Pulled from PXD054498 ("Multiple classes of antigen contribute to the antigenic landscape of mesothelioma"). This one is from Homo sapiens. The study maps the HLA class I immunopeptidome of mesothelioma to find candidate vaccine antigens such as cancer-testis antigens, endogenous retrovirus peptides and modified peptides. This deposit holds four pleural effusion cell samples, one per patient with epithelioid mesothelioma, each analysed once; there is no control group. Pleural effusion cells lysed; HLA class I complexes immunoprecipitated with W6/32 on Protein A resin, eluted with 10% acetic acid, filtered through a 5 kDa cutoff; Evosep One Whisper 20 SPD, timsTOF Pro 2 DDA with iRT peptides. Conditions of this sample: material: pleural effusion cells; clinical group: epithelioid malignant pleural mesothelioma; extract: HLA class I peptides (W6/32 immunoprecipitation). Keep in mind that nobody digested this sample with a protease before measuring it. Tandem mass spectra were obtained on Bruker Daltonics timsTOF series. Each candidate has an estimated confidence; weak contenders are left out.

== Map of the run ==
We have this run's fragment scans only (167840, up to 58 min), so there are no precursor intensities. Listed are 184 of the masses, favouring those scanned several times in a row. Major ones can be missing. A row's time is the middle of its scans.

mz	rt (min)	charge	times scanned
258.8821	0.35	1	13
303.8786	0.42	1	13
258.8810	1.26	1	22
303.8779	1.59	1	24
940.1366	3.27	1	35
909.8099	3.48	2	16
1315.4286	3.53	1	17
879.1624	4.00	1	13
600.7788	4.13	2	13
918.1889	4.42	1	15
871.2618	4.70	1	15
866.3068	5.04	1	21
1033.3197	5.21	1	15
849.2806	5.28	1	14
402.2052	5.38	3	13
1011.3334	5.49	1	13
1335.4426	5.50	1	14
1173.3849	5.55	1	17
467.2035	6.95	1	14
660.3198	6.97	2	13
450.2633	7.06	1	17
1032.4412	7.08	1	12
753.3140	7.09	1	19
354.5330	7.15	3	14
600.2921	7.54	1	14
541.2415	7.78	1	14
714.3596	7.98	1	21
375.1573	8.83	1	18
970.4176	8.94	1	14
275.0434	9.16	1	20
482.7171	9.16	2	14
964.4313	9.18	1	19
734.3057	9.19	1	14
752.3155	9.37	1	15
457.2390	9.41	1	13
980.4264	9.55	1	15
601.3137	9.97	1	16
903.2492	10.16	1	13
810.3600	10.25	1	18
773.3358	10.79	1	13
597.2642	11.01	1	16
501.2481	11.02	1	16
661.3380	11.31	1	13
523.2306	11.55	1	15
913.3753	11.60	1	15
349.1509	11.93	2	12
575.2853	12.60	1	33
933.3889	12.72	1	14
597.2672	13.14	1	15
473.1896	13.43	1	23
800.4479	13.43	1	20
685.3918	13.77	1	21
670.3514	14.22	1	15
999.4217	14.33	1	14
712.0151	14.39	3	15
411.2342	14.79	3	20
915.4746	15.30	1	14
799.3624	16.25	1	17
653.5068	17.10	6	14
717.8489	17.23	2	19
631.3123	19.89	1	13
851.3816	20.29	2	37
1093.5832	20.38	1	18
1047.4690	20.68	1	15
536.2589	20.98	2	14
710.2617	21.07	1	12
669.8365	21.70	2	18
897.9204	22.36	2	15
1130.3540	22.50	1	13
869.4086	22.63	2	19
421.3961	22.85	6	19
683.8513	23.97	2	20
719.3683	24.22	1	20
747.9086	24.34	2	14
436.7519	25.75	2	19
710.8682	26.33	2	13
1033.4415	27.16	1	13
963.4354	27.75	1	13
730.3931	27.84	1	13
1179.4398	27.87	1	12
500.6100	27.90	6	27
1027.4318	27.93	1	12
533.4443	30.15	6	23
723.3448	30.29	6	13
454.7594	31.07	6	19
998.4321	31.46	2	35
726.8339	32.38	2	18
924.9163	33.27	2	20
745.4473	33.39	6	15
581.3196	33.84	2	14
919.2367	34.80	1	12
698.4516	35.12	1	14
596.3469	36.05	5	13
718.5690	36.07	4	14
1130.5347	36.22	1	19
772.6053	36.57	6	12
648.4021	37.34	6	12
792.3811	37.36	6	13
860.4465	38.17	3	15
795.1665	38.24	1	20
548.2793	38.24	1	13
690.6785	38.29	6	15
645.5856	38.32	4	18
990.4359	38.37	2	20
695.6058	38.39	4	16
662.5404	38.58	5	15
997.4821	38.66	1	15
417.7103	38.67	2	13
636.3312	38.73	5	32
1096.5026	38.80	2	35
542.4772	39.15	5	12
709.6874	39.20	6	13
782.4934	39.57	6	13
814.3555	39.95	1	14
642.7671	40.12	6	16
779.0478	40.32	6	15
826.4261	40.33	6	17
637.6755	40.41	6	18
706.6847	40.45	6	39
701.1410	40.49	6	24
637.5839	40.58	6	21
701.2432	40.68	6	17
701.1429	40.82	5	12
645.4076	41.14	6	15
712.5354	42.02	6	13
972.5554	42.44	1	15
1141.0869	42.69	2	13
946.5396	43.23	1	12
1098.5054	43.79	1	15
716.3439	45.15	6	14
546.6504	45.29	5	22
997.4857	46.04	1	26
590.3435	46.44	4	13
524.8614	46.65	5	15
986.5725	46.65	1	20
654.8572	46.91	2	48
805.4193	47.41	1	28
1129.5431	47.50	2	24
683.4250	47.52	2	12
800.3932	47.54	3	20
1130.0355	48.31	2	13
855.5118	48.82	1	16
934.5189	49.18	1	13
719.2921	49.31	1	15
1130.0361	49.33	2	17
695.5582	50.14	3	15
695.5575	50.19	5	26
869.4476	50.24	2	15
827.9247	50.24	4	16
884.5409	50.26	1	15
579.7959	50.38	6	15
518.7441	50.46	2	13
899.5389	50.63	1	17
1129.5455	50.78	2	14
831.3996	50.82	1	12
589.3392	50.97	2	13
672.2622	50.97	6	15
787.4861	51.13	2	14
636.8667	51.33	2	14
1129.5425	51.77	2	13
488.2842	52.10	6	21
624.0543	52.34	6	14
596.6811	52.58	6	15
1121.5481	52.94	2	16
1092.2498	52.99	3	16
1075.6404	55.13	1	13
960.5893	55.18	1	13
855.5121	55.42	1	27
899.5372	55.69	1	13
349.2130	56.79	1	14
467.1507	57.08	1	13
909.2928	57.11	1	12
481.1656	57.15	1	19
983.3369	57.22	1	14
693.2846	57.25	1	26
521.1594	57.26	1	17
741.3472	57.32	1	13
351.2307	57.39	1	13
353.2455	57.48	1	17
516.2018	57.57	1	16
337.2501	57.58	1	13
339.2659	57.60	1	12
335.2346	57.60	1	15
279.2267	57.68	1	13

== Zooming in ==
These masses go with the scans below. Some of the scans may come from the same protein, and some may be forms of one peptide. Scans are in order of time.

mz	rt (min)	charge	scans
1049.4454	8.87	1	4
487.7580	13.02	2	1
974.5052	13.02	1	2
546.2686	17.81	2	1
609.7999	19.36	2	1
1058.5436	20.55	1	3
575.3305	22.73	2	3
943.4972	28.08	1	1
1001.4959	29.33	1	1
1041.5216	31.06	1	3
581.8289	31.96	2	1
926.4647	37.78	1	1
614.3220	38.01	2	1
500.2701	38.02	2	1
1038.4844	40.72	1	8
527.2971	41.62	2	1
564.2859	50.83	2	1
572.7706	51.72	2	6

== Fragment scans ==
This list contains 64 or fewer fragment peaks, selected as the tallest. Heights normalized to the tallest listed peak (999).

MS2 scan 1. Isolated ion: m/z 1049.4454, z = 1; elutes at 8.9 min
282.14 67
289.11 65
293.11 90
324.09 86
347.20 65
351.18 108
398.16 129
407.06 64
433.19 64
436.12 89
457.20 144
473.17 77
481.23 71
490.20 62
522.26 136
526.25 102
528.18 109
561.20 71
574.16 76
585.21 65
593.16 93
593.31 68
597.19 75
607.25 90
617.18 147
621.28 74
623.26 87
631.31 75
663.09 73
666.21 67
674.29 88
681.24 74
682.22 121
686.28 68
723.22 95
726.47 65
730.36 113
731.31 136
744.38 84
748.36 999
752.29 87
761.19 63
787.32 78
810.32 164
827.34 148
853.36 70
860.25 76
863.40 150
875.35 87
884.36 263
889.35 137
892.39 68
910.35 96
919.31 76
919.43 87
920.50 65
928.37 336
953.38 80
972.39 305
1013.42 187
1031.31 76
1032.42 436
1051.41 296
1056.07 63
Explained peaks: internal PEGN (398.16), y5 (522.26), internal PEGNK (526.25), b5 (528.18), b6 (585.21), b7-H2O (681.24), b7-NH3 (682.22), y7-NH3 (731.31), y7 (748.36), b8-NH3 (810.32), b8 (827.34), y8 (863.40), b9 (884.36), p-NH3 (1032.42)
First choice: GEDPEGNKGF 0.99
Protein: Protein capicua homolog (CIC, Q96RK0)

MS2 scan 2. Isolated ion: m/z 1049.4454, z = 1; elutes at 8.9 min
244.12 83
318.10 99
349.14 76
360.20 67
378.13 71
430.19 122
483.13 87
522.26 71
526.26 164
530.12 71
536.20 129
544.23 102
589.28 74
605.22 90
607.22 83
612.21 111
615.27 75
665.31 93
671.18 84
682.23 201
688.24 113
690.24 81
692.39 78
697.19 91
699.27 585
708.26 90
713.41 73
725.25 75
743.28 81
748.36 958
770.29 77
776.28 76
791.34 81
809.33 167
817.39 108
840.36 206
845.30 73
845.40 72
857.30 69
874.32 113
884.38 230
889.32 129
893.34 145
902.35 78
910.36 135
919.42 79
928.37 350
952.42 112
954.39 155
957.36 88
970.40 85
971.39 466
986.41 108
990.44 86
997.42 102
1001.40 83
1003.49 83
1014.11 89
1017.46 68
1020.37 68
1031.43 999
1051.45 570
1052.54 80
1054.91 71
The same precursor as scan 1 and at about the same time. Recurring here: scan 1's b9, y5 and y7.
Explained peaks: y5 (522.26), internal PEGNK (526.26), b7-NH3 (682.23), b7 (699.27), y7 (748.36), b8-H2O (809.33), y8-H2O (845.40), b9 (884.38), p-H2O (1031.43)
First choice: GEDPEGNKGF 0.90
Protein: Protein capicua homolog (CIC, Q96RK0)

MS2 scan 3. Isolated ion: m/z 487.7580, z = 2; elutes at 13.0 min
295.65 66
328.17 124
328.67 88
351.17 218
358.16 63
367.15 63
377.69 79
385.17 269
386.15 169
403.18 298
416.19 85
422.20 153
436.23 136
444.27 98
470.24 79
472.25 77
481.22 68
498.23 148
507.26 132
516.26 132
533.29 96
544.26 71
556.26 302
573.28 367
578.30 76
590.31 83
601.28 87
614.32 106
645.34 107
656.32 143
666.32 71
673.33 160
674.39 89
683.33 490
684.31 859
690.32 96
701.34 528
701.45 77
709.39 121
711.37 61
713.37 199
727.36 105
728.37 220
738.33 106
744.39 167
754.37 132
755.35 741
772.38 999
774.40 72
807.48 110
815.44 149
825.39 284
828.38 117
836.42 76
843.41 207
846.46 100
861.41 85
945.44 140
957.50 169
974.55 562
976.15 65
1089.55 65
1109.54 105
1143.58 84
Explained peaks: b6++ (351.17), b7-H2O++ (377.69), b3-H2O (385.17), b3-NH3 (386.15), b3 (403.18), b8++ (422.20), internal HLGQ (436.23), b4 (516.26), b5-NH3 (556.26), b5 (573.28), b6-H2O (683.33), b6-NH3 (684.31), b6 (701.34), y7 (709.39), a7 (744.39), b7-H2O (754.37), b7-NH3 (755.35), b7 (772.38), b8-H2O (825.39), b8 (843.41), y8 (846.46)
First choice: QHHLGQAAL 0.99
Protein: Myocyte-specific enhancer factor 2A (MEF2A, Q02078)

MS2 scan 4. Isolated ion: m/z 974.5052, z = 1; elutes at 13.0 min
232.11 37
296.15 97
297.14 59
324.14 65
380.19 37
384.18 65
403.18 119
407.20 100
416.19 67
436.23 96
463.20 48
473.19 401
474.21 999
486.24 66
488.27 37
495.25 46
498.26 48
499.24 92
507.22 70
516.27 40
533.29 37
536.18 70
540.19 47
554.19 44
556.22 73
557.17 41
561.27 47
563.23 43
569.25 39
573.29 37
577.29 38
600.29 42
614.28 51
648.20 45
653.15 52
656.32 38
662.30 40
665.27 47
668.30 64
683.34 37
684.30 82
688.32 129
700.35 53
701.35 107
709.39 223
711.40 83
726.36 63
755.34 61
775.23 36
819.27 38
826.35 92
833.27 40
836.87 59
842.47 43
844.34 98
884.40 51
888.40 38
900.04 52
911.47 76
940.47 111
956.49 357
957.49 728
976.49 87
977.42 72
The same neutral mass as scan 3, in a different charge state and at about the same time. Recurring here: that scan's b3, b4, b5, b6 and y7.
Explained peaks: b3 (403.18), internal HLGQ (436.23), a4 (488.27), b4-H2O (498.26), b4-NH3 (499.24), b4 (516.27), b5 (573.29), b6-H2O (683.34), b6-NH3 (684.30), b6 (701.35), y7 (709.39), b7-NH3 (755.34), p-H2O (956.49), p-NH3 (957.49)
First choice: QHHLGQAAL 0.99
Protein: Myocyte-specific enhancer factor 2A (MEF2A, Q02078)

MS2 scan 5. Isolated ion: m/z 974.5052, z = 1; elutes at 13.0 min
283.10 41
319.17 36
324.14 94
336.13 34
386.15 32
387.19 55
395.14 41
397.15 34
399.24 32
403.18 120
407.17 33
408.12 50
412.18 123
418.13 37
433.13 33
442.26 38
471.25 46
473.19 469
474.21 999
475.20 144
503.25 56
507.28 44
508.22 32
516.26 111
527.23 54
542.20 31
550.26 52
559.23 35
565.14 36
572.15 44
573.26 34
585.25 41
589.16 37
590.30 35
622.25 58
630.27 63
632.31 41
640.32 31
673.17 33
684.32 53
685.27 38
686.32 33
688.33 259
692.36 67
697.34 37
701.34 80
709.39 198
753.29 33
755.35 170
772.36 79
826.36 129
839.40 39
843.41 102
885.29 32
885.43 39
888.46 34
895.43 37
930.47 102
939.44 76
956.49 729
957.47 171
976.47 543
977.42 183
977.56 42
Same precursor as scan 4 and at about the same time. The peaks in common include that scan's b3, b4, b6 and y7.
Explained peaks: b3 (403.18), b4 (516.26), y7-NH3 (692.36), b6 (701.34), y7 (709.39), b7-NH3 (755.35), b8 (843.41), p-H2O (956.49), p-NH3 (957.47)
First choice: QHHLGQAAL 0.99
Protein: Myocyte-specific enhancer factor 2A (MEF2A, Q02078)

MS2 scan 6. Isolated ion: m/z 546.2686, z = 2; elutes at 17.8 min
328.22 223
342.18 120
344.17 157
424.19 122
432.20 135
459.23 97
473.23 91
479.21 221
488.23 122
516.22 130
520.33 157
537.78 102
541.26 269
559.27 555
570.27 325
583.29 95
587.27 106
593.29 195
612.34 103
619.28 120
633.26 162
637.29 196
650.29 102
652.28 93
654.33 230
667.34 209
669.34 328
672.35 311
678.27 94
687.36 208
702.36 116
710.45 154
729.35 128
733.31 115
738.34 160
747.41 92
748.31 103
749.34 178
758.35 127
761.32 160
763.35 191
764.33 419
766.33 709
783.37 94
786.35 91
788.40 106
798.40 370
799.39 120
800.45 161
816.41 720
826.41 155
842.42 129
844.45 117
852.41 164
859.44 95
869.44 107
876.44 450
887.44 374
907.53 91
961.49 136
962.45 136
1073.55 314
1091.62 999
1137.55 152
Explained peaks: internal KETE (488.23), b6 (687.36), y6 (763.35), a7 (788.40), b7-H2O (798.40), b7-NH3 (799.39), b7 (816.41), a8 (859.44), b8-H2O (869.44), y7 (876.44), b8 (887.44)
First choice: NTIKETEAW 0.99
Protein: Non-structural maintenance of chromosomes element 3 homolog (NSMCE3, Q96MG7)

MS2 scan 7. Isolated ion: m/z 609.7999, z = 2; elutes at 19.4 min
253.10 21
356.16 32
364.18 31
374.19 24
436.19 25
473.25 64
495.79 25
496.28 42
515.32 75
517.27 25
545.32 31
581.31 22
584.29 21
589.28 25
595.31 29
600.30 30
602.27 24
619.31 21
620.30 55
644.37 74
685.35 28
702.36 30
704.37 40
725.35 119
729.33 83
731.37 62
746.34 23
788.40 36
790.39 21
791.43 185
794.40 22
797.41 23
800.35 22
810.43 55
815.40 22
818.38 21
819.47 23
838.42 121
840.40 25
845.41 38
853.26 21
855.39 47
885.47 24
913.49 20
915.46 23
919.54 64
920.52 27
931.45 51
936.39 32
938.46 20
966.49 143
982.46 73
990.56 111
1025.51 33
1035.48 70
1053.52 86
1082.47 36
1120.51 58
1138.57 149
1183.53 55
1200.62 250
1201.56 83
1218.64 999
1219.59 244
Explained peaks: b3 (374.19), b4 (473.25), b6 (725.35), y6 (746.34), a7 (810.43), b7 (838.42), y7 (845.41), b8 (966.49), y8 (982.46), a9 (1025.51), b9-H2O (1035.48), b9 (1053.52)
First choice: HVHVHDLQSF 0.99
Protein: Endoplasmic reticulum-Golgi intermediate compartment protein 3 (ERGIC3, Q9Y282)

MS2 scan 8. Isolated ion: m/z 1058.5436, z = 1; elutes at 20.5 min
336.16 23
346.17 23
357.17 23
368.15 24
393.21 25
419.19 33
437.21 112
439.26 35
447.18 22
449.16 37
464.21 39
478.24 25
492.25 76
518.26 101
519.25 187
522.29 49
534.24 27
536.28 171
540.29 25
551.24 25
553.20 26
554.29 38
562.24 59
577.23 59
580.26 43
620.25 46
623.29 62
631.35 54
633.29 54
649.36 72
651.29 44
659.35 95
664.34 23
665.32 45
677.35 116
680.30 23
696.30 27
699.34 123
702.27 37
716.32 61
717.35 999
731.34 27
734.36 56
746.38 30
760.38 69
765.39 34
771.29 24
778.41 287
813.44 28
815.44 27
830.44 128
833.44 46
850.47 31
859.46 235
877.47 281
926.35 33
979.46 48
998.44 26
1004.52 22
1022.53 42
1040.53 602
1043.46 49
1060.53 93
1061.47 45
Explained peaks: internal PTHT (437.21), b4 (439.26), y4 (519.25), b5-H2O (522.29), internal PTHTV (536.28), b5 (540.29), a6 (649.36), b6-H2O (659.35), b6 (677.35), y6-H2O (699.34), y6 (717.35), b7-H2O (760.38), b7 (778.41), y7 (830.44), b8-H2O (859.46), b8 (877.47), p-H2O (1040.53)
First choice: EVIPTHTVY 0.99
Protein: Transcriptional adapter 1 (TADA1, Q96BN2)

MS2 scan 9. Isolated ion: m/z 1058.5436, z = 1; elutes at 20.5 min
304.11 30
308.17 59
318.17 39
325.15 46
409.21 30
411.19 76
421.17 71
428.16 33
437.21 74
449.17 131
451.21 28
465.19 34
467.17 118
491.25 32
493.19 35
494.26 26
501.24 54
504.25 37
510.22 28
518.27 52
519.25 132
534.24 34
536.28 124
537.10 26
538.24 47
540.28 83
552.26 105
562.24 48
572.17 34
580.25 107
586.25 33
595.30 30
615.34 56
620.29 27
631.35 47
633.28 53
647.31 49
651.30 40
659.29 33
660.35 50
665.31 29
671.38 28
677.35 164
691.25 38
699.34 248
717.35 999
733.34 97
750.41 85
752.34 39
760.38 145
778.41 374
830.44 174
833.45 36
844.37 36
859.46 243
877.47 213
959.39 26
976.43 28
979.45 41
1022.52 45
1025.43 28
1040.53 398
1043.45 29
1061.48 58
Same precursor as scan 8 and at about the same time. The peaks in common include that scan's b6, b7, b8, y4, y6 and y7.
Explained peaks: internal PTHT (437.21), y4-H2O (501.24), y4 (519.25), internal PTHTV (536.28), y5 (620.29), b6 (677.35), y6-H2O (699.34), y6 (717.35), a7 (750.41), b7-H2O (760.38), b7 (778.41), y7 (830.44), b8-H2O (859.46), b8 (877.47), p-H2O (1040.53)
First choice: EVIPTHTVY 0.99
Protein: Transcriptional adapter 1 (TADA1, Q96BN2)

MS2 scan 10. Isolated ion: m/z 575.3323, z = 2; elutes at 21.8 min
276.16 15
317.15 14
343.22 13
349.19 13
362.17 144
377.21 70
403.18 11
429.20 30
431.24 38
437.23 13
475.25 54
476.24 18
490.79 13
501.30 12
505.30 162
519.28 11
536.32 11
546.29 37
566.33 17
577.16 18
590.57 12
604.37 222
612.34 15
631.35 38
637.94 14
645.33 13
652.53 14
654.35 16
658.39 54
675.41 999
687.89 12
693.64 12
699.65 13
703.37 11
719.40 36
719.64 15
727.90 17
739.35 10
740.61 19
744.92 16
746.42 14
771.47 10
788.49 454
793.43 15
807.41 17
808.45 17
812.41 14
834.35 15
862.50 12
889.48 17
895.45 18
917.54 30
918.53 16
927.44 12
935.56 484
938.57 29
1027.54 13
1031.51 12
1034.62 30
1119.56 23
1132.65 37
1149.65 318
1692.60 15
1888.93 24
Explained peaks: y2 (276.16), b3 (362.17), y3 (377.21), b4 (475.25), y4 (505.30), b5 (546.29), p-H2O++ (566.33), y5 (604.37), y6-NH3 (658.39), y6 (675.41), y7-NH3 (771.47), y7 (788.49), y8-H2O (917.54), y8-NH3 (918.53), y8 (935.56), y9 (1034.62), p (1149.65)
First choice: DVFIAVKTTR 0.99
Protein: Beta-1,3-N-acetylglucosaminyltransferase manic fringe (MFNG, O00587) (or a close relative)

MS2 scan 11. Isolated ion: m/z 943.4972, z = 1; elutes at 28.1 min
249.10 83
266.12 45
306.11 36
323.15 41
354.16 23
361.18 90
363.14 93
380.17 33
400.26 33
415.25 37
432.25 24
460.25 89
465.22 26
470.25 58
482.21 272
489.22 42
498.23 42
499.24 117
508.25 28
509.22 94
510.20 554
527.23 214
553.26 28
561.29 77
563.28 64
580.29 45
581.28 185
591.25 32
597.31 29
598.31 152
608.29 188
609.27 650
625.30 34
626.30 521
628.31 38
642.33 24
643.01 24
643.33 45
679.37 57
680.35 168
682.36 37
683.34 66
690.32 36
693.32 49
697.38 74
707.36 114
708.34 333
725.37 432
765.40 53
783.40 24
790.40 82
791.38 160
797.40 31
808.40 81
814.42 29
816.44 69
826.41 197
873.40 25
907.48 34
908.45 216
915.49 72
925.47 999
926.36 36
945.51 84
Explained peaks: b2 (266.12), b3 (323.15), internal GGFV (361.18), b4-NH3 (363.14), b4 (380.17), a5 (499.24), b5-H2O (509.22), b5-NH3 (510.20), b5 (527.23), a6 (598.31), b6-H2O (608.29), b6-NH3 (609.27), b6 (626.30), a7 (697.38), b7-H2O (707.36), b7-NH3 (708.34), b7 (725.37), y8-H2O (797.40), b8-H2O (808.40), b8 (826.41), p-H2O (925.47)
First choice: QHGGFVVTV 0.99
Protein: SWI/SNF-related matrix-associated actin-dependent regulator of chromatin subfamily E member 1-related (HMG20B, Q9P0W2)

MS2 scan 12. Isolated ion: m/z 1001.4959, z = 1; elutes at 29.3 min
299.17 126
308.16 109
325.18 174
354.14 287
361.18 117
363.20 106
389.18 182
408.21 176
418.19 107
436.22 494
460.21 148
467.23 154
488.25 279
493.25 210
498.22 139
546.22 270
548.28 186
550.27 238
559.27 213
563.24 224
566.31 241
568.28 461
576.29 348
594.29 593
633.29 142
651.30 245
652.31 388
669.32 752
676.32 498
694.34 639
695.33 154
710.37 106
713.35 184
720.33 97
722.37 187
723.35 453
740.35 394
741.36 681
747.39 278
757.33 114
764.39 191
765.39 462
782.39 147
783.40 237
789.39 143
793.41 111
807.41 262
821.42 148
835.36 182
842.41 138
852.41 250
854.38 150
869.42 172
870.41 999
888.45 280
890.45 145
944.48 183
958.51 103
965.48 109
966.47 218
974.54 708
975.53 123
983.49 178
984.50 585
Explained peaks: internal IQG (299.17), b3 (308.16), y3 (408.21), b4 (436.22), b5 (493.25), y5-H2O (548.28), a6 (566.31), b6-H2O (576.29), b6 (594.29), y6-H2O (676.32), y6 (694.34), y6 13C (695.33), b7-H2O (723.35), b7 (741.36), y7-H2O (789.39), y7 (807.41), a8 (842.41), b8-H2O (852.41), b8 (870.41), y8 (944.48), p-H2O (983.49), p-NH3 (984.50)
First choice: GHIQGTFEL 0.99
Protein: Receptor-type tyrosine-protein phosphatase epsilon (PTPRE, P23469)

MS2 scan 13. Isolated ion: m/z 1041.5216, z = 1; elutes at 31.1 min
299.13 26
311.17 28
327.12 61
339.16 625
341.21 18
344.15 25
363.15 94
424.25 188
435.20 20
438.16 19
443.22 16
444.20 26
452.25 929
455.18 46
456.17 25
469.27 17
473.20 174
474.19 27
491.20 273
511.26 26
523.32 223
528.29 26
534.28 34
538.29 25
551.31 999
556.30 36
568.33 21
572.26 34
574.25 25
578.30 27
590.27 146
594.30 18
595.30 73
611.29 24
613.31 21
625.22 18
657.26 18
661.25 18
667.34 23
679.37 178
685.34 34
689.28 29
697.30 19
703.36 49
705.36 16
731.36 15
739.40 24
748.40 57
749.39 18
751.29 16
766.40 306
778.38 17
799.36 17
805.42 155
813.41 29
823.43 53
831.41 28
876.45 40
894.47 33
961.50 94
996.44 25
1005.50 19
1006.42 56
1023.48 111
Explained peaks: a3 (311.17), b3 (339.16), internal VQL (341.21), internal QSGA (344.15), y4 (363.15), a4 (424.25), b4 (452.25), internal QLVQ (469.27), y5-H2O (473.20), y5-H2O 13C (474.19), y5 (491.20), a5 (523.32), b5-NH3 (534.28), b5 (551.31), y6-H2O (572.26), y6 (590.27), b6 (679.37), y7-H2O (685.34), y7 (703.36), b7-H2O (748.40), b7-NH3 (749.39), b7 (766.40), b8-H2O (805.42), y8-H2O (813.41), b8 (823.43), y8 (831.41), b9-H2O (876.45), b9 (894.47), p-H2O (1023.48)
First choice: [Gln->pyro-Glu]-QVQLVQSGAE 0.99
Protein: Immunoglobulin heavy variable 1-69D (IGHV1-69D, A0A0B4J2H0) (or a close relative)

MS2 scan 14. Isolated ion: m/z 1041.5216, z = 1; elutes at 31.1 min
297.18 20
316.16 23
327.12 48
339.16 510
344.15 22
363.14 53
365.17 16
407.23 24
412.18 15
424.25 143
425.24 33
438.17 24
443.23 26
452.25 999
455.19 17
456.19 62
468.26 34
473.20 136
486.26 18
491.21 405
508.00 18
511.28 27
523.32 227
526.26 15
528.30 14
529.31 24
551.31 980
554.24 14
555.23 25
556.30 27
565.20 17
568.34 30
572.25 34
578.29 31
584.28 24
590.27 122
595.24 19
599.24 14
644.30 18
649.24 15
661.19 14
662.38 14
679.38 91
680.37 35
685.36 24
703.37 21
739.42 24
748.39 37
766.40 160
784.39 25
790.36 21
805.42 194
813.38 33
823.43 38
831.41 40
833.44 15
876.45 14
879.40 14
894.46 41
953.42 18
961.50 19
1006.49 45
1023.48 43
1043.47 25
Same precursor as scan 13 and at about the same time. Recurring here: scan 13's b6, b7, b8, b9, y4, y5, y6 and y8.
Explained peaks: b3 (339.16), y4 (363.14), a4 (424.25), b4 (452.25), y5-H2O (473.20), y5 (491.21), a5 (523.32), b5 (551.31), y6-H2O (572.25), y6 (590.27), b6 (679.38), b6 13C (680.37), y7-H2O (685.36), b7-H2O (748.39), b7 (766.40), b8-H2O (805.42), b8 (823.43), y8 (831.41), b9-H2O (876.45), b9 (894.46)
First choice: [Gln->pyro-Glu]-QVQLVQSGAE 0.99
Protein: Immunoglobulin heavy variable 1-69D (IGHV1-69D, A0A0B4J2H0) (or a close relative)

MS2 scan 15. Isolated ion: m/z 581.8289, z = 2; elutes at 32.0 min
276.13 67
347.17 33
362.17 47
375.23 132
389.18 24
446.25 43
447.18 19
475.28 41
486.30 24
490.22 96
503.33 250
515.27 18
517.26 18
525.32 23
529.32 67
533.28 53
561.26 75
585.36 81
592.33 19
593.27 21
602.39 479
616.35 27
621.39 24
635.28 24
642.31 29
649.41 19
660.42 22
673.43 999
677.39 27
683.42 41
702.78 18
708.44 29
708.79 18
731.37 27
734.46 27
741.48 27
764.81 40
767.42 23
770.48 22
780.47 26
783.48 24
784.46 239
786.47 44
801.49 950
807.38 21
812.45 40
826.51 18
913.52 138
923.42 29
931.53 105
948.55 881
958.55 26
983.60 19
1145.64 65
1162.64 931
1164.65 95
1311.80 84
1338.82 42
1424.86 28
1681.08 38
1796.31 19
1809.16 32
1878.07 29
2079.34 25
Explained peaks: internal FQ (276.13), internal FQA (347.17), b3 (362.17), y3 (375.23), y4-NH3 (486.30), b4 (490.22), y4 (503.33), b5 (561.26), y5-NH3 (585.36), y5 (602.39), b6-H2O (642.31), y6 (673.43), y7-H2O (783.48), y7-NH3 (784.46), y7 (801.49), y8-NH3 (931.53), y8 (948.55), p (1162.64)
First choice: DVFQAVKSLR 0.99
Protein: Receptor-type tyrosine-protein phosphatase epsilon (PTPRE, P23469)

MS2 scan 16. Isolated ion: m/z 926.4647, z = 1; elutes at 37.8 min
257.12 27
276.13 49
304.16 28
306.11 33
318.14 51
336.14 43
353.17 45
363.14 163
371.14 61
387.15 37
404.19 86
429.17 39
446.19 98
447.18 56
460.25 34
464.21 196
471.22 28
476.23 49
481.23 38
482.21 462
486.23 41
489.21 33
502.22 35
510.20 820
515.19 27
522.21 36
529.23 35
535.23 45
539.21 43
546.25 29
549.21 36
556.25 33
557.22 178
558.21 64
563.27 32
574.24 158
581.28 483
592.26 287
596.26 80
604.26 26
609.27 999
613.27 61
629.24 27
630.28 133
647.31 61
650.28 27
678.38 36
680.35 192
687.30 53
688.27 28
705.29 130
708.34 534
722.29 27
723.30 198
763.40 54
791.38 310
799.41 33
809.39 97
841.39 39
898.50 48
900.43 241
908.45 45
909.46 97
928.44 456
Against scan 11, this peptide measures about 17.03 Da lighter. Shifted by that mass: that scan's b3 to 306.11, b4 to 363.14, b5 to 510.20, b6 to 609.27, b7 to 708.34.
Explained peaks: internal GFV (304.16), b3 (306.11), b4 (363.14), a5 (482.21), b5 (510.20), a6 (581.28), b6 (609.27), y7 (678.38), a7 (680.35), b7 (708.34), b8-H2O (791.38), b8 (809.39), p-H2O (908.45)
First choice: [Gln->pyro-Glu]-QHGGFVVTV 0.99
Protein: SWI/SNF-related matrix-associated actin-dependent regulator of chromatin subfamily E member 1-related (HMG20B, Q9P0W2)

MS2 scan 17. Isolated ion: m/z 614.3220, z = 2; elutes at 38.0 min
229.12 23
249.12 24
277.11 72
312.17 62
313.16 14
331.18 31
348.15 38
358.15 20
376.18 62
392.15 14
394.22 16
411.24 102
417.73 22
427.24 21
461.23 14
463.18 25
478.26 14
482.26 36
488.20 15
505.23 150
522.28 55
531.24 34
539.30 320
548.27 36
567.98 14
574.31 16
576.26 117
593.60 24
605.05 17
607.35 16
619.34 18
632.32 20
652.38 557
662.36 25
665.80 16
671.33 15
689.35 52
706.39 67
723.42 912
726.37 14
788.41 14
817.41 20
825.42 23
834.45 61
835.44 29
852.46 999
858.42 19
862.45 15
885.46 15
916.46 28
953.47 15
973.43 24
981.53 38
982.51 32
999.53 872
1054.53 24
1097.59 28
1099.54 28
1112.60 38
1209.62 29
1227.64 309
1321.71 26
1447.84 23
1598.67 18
Explained peaks: b2 (229.12), internal FE-CO (249.12), internal FE (277.11), y2 (312.17), internal FEA (348.15), b3 (376.18), y3-NH3 (394.22), y3 (411.24), y7-H2O++ (417.73), internal LFEA (461.23), b4 (505.23), y4-NH3 (522.28), y4 (539.30), a5 (548.27), b5 (576.26), y5 (652.38), b6-H2O (671.33), b6 (689.35), y6-NH3 (706.39), y6 (723.42), b7 (817.41), y7-H2O (834.45), y7-NH3 (835.44), y7 (852.46), b8 (916.46), y8-H2O (981.53), y8-NH3 (982.51), y8 (999.53), y9 (1112.60), p (1227.64)
First choice: DLFEALQVHR 0.99
Protein: Transcriptional adapter 1 (TADA1, Q96BN2)

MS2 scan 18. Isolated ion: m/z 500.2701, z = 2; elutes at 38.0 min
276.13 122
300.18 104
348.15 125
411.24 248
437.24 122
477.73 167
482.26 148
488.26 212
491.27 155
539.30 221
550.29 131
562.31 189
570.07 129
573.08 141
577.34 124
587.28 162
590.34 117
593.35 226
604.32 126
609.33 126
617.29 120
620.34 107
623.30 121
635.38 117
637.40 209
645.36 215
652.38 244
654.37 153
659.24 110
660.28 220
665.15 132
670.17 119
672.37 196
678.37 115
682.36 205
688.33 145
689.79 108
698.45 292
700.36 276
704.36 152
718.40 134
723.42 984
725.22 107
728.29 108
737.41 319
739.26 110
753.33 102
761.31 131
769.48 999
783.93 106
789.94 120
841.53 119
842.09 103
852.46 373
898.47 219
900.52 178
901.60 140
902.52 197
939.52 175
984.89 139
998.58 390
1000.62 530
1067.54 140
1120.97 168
Compared with scan 17, this peptide measures about 228.10 Da lighter. Shared peaks include scan 17's y3, y4, y5, y6 and y7.
Explained peaks: b3 (348.15), y3 (411.24), y4 (539.30), y5 (652.38), y6 (723.42), y7 (852.46)
First choice: FEALQVHR 0.90
Protein: Transcriptional adapter 1 (TADA1, Q96BN2)

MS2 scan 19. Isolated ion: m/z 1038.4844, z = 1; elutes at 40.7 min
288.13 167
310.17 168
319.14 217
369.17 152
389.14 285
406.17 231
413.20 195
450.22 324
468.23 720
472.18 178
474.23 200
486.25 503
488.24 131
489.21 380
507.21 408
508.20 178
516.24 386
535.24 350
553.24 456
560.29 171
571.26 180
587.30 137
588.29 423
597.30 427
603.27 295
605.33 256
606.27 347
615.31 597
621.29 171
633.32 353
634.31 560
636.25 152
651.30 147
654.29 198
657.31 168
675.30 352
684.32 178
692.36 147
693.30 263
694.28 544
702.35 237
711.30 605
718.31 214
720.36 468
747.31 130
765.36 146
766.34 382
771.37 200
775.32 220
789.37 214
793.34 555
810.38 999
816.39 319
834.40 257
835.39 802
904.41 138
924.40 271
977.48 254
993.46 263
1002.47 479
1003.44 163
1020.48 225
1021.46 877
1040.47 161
Explained peaks: y2 (319.14), y3 (406.17), b5-H2O (468.23), b5 (486.25), y4-H2O (535.24), y4 (553.24), a6 (605.33), b6-H2O (615.31), b6 (633.32), y5 (654.29), a7 (692.36), y6-H2O (693.30), y6-NH3 (694.28), b7-H2O (702.35), y6 (711.30), b7 (720.36), y7-NH3 (793.34), y7 (810.38), b8-H2O (816.39), b8 (834.40), p-H2O (1020.48), p-NH3 (1021.46)
First choice: EVVGTFSNW 0.99
Protein: Mucin-3A (MUC3A, Q02505) (or a close relative)

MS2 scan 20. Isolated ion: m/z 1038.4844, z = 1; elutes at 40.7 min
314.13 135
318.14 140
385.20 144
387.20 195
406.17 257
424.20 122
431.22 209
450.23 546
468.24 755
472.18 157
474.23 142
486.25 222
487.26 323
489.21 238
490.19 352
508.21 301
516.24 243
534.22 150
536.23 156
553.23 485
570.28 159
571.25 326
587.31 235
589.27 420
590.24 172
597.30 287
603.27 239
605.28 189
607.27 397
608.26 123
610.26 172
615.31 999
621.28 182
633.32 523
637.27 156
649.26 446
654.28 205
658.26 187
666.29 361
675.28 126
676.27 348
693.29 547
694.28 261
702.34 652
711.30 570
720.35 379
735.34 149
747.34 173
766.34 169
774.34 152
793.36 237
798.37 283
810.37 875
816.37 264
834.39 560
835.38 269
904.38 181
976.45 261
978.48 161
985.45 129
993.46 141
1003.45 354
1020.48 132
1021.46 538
The same precursor as scan 19 and at about the same time. Shared peaks include that scan's b6, b7, b8, y3, y4, y5, y6 and y7.
Explained peaks: b4 (385.20), y3 (406.17), b5-H2O (468.24), b5 (486.25), y4 (553.23), b6-H2O (615.31), b6 (633.32), y5-NH3 (637.27), y5 (654.28), y6-H2O (693.29), y6-NH3 (694.28), b7-H2O (702.34), y6 (711.30), b7 (720.35), y7-NH3 (793.36), y7 (810.37), b8-H2O (816.37), b8 (834.39), p-H2O (1020.48), p-NH3 (1021.46)
First choice: EVVGTFSNW 0.99
Protein: Mucin-3A (MUC3A, Q02505) (or a close relative)

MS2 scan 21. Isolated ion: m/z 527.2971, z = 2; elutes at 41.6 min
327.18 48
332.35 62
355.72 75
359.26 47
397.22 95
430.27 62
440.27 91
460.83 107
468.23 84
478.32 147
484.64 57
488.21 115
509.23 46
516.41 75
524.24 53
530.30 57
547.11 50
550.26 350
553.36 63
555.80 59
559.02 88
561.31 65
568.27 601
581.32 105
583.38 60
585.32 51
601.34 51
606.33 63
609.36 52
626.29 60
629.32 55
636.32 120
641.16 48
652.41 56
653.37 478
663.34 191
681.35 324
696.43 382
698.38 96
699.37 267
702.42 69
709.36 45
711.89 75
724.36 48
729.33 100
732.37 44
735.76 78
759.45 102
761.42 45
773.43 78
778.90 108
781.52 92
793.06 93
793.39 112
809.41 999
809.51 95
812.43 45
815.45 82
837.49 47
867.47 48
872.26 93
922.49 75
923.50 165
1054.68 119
Explained peaks: b5-H2O (550.26), b5 (568.27), a6 (653.37), b6-H2O (663.34), b6 (681.35), y6-NH3 (699.37), b7 (809.41), b8 (922.49)
First choice: SHLETLQLL 0.95
Protein: Beta-1,3-N-acetylglucosaminyltransferase manic fringe (MFNG, O00587)

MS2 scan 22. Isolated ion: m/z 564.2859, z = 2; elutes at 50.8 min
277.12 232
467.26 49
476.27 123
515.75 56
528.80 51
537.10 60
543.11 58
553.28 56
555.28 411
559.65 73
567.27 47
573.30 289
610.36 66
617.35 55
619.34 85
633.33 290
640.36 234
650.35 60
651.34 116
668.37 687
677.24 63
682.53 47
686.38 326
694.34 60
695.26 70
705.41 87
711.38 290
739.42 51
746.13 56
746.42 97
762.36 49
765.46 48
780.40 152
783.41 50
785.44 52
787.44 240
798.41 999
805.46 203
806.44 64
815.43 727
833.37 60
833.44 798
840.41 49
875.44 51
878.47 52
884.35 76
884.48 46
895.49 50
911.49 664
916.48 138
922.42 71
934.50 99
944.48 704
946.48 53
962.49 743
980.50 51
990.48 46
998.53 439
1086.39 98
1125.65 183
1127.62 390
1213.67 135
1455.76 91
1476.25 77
Explained peaks: y2-H2O (277.12), y4 (555.28), b5 (573.30), b6-H2O (668.37), b6 (686.38), y5-NH3 (694.34), y5 (711.38), y6-H2O (780.40), y6 (798.41), a7 (805.46), b7-H2O (815.43), b7 (833.44), y7 (911.49), a8 (934.50), b8-H2O (944.48), b8 (962.49), y8-H2O (980.50), y8 (998.53)
First choice: ESISRLFEF 0.99
Protein: Arginine--tRNA ligase, cytoplasmic (RARS1, P54136)

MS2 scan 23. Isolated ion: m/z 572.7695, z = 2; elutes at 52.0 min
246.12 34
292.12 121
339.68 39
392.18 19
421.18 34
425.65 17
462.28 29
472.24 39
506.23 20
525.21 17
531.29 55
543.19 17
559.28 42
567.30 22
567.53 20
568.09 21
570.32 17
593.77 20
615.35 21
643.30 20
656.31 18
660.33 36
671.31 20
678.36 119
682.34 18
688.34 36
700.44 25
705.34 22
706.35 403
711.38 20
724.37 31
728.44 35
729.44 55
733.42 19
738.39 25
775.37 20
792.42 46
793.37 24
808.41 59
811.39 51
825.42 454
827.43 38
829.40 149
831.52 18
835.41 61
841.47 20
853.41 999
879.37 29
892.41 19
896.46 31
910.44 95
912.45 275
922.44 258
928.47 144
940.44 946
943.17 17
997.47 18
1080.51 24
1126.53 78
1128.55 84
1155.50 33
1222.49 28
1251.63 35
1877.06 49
Explained peaks: y2 (292.12), y3-H2O (421.18), b4 (472.24), a5 (531.29), b5 (559.28), a6 (678.36), b6-H2O (688.34), b6 (706.35), y6-H2O (811.39), a7 (825.42), y6 (829.40), b7-H2O (835.41), b7 (853.41), y7-H2O (910.44), a8 (912.45), b8-H2O (922.44), y7 (928.47), b8 (940.44)
First choice: DTVRSFFSW 0.99
Protein: Putative testis-specific Y-encoded-like protein 3 (TSPY26P, Q9H489)

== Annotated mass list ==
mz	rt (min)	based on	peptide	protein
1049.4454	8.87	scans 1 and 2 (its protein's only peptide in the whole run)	GEDPEGNKGF	CIC (rests on one peptide)
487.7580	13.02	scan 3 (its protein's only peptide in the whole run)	QHHLGQAAL	MEF2A (rests on one peptide)
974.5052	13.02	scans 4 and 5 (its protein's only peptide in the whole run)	QHHLGQAAL	MEF2A (rests on one peptide)
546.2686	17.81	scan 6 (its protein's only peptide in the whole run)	NTIKETEAW	NSMCE3 (rests on one peptide)
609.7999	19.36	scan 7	HVHVHDLQSF	ERGIC3
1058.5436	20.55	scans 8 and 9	EVIPTHTVY	TADA1
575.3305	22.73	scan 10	DVFIAVKTTR	MFNG (or a close relative)
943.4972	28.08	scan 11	QHGGFVVTV	HMG20B
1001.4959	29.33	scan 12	GHIQGTFEL	PTPRE
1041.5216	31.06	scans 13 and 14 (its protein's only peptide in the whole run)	[Gln->pyro-Glu]-QVQLVQSGAE	IGHV1-69D (or a close relative) (rests on one peptide)
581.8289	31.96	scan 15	DVFQAVKSLR	PTPRE
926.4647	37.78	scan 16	[Gln->pyro-Glu]-QHGGFVVTV	HMG20B
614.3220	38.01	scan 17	DLFEALQVHR	TADA1
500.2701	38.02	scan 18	FEALQVHR	TADA1
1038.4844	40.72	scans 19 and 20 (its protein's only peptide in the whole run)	EVVGTFSNW	MUC3A (or a close relative) (rests on one peptide)
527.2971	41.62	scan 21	SHLETLQLL	MFNG
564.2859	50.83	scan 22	ESISRLFEF	RARS1
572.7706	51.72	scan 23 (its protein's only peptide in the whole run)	DTVRSFFSW	TSPY26P (rests on one peptide)

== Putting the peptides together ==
- Scans 8, 9, 17 and 18: 3 peptides of Transcriptional adapter 1 (TADA1, Q96BN2). These scans cover residues 279-297 of its 335 residues.
- Scans 10 and 21: 2 peptides of Beta-1,3-N-acetylglucosaminyltransferase manic fringe (MFNG, O00587). These scans cover residues 55-64 and 255-263 of its 321 residues. 1 of the peptides could also come from a close relative.
- Scans 12 and 15: 2 peptides of Receptor-type tyrosine-protein phosphatase epsilon (PTPRE, P23469). These scans cover residues 145-153 and 657-666 of its 700 residues.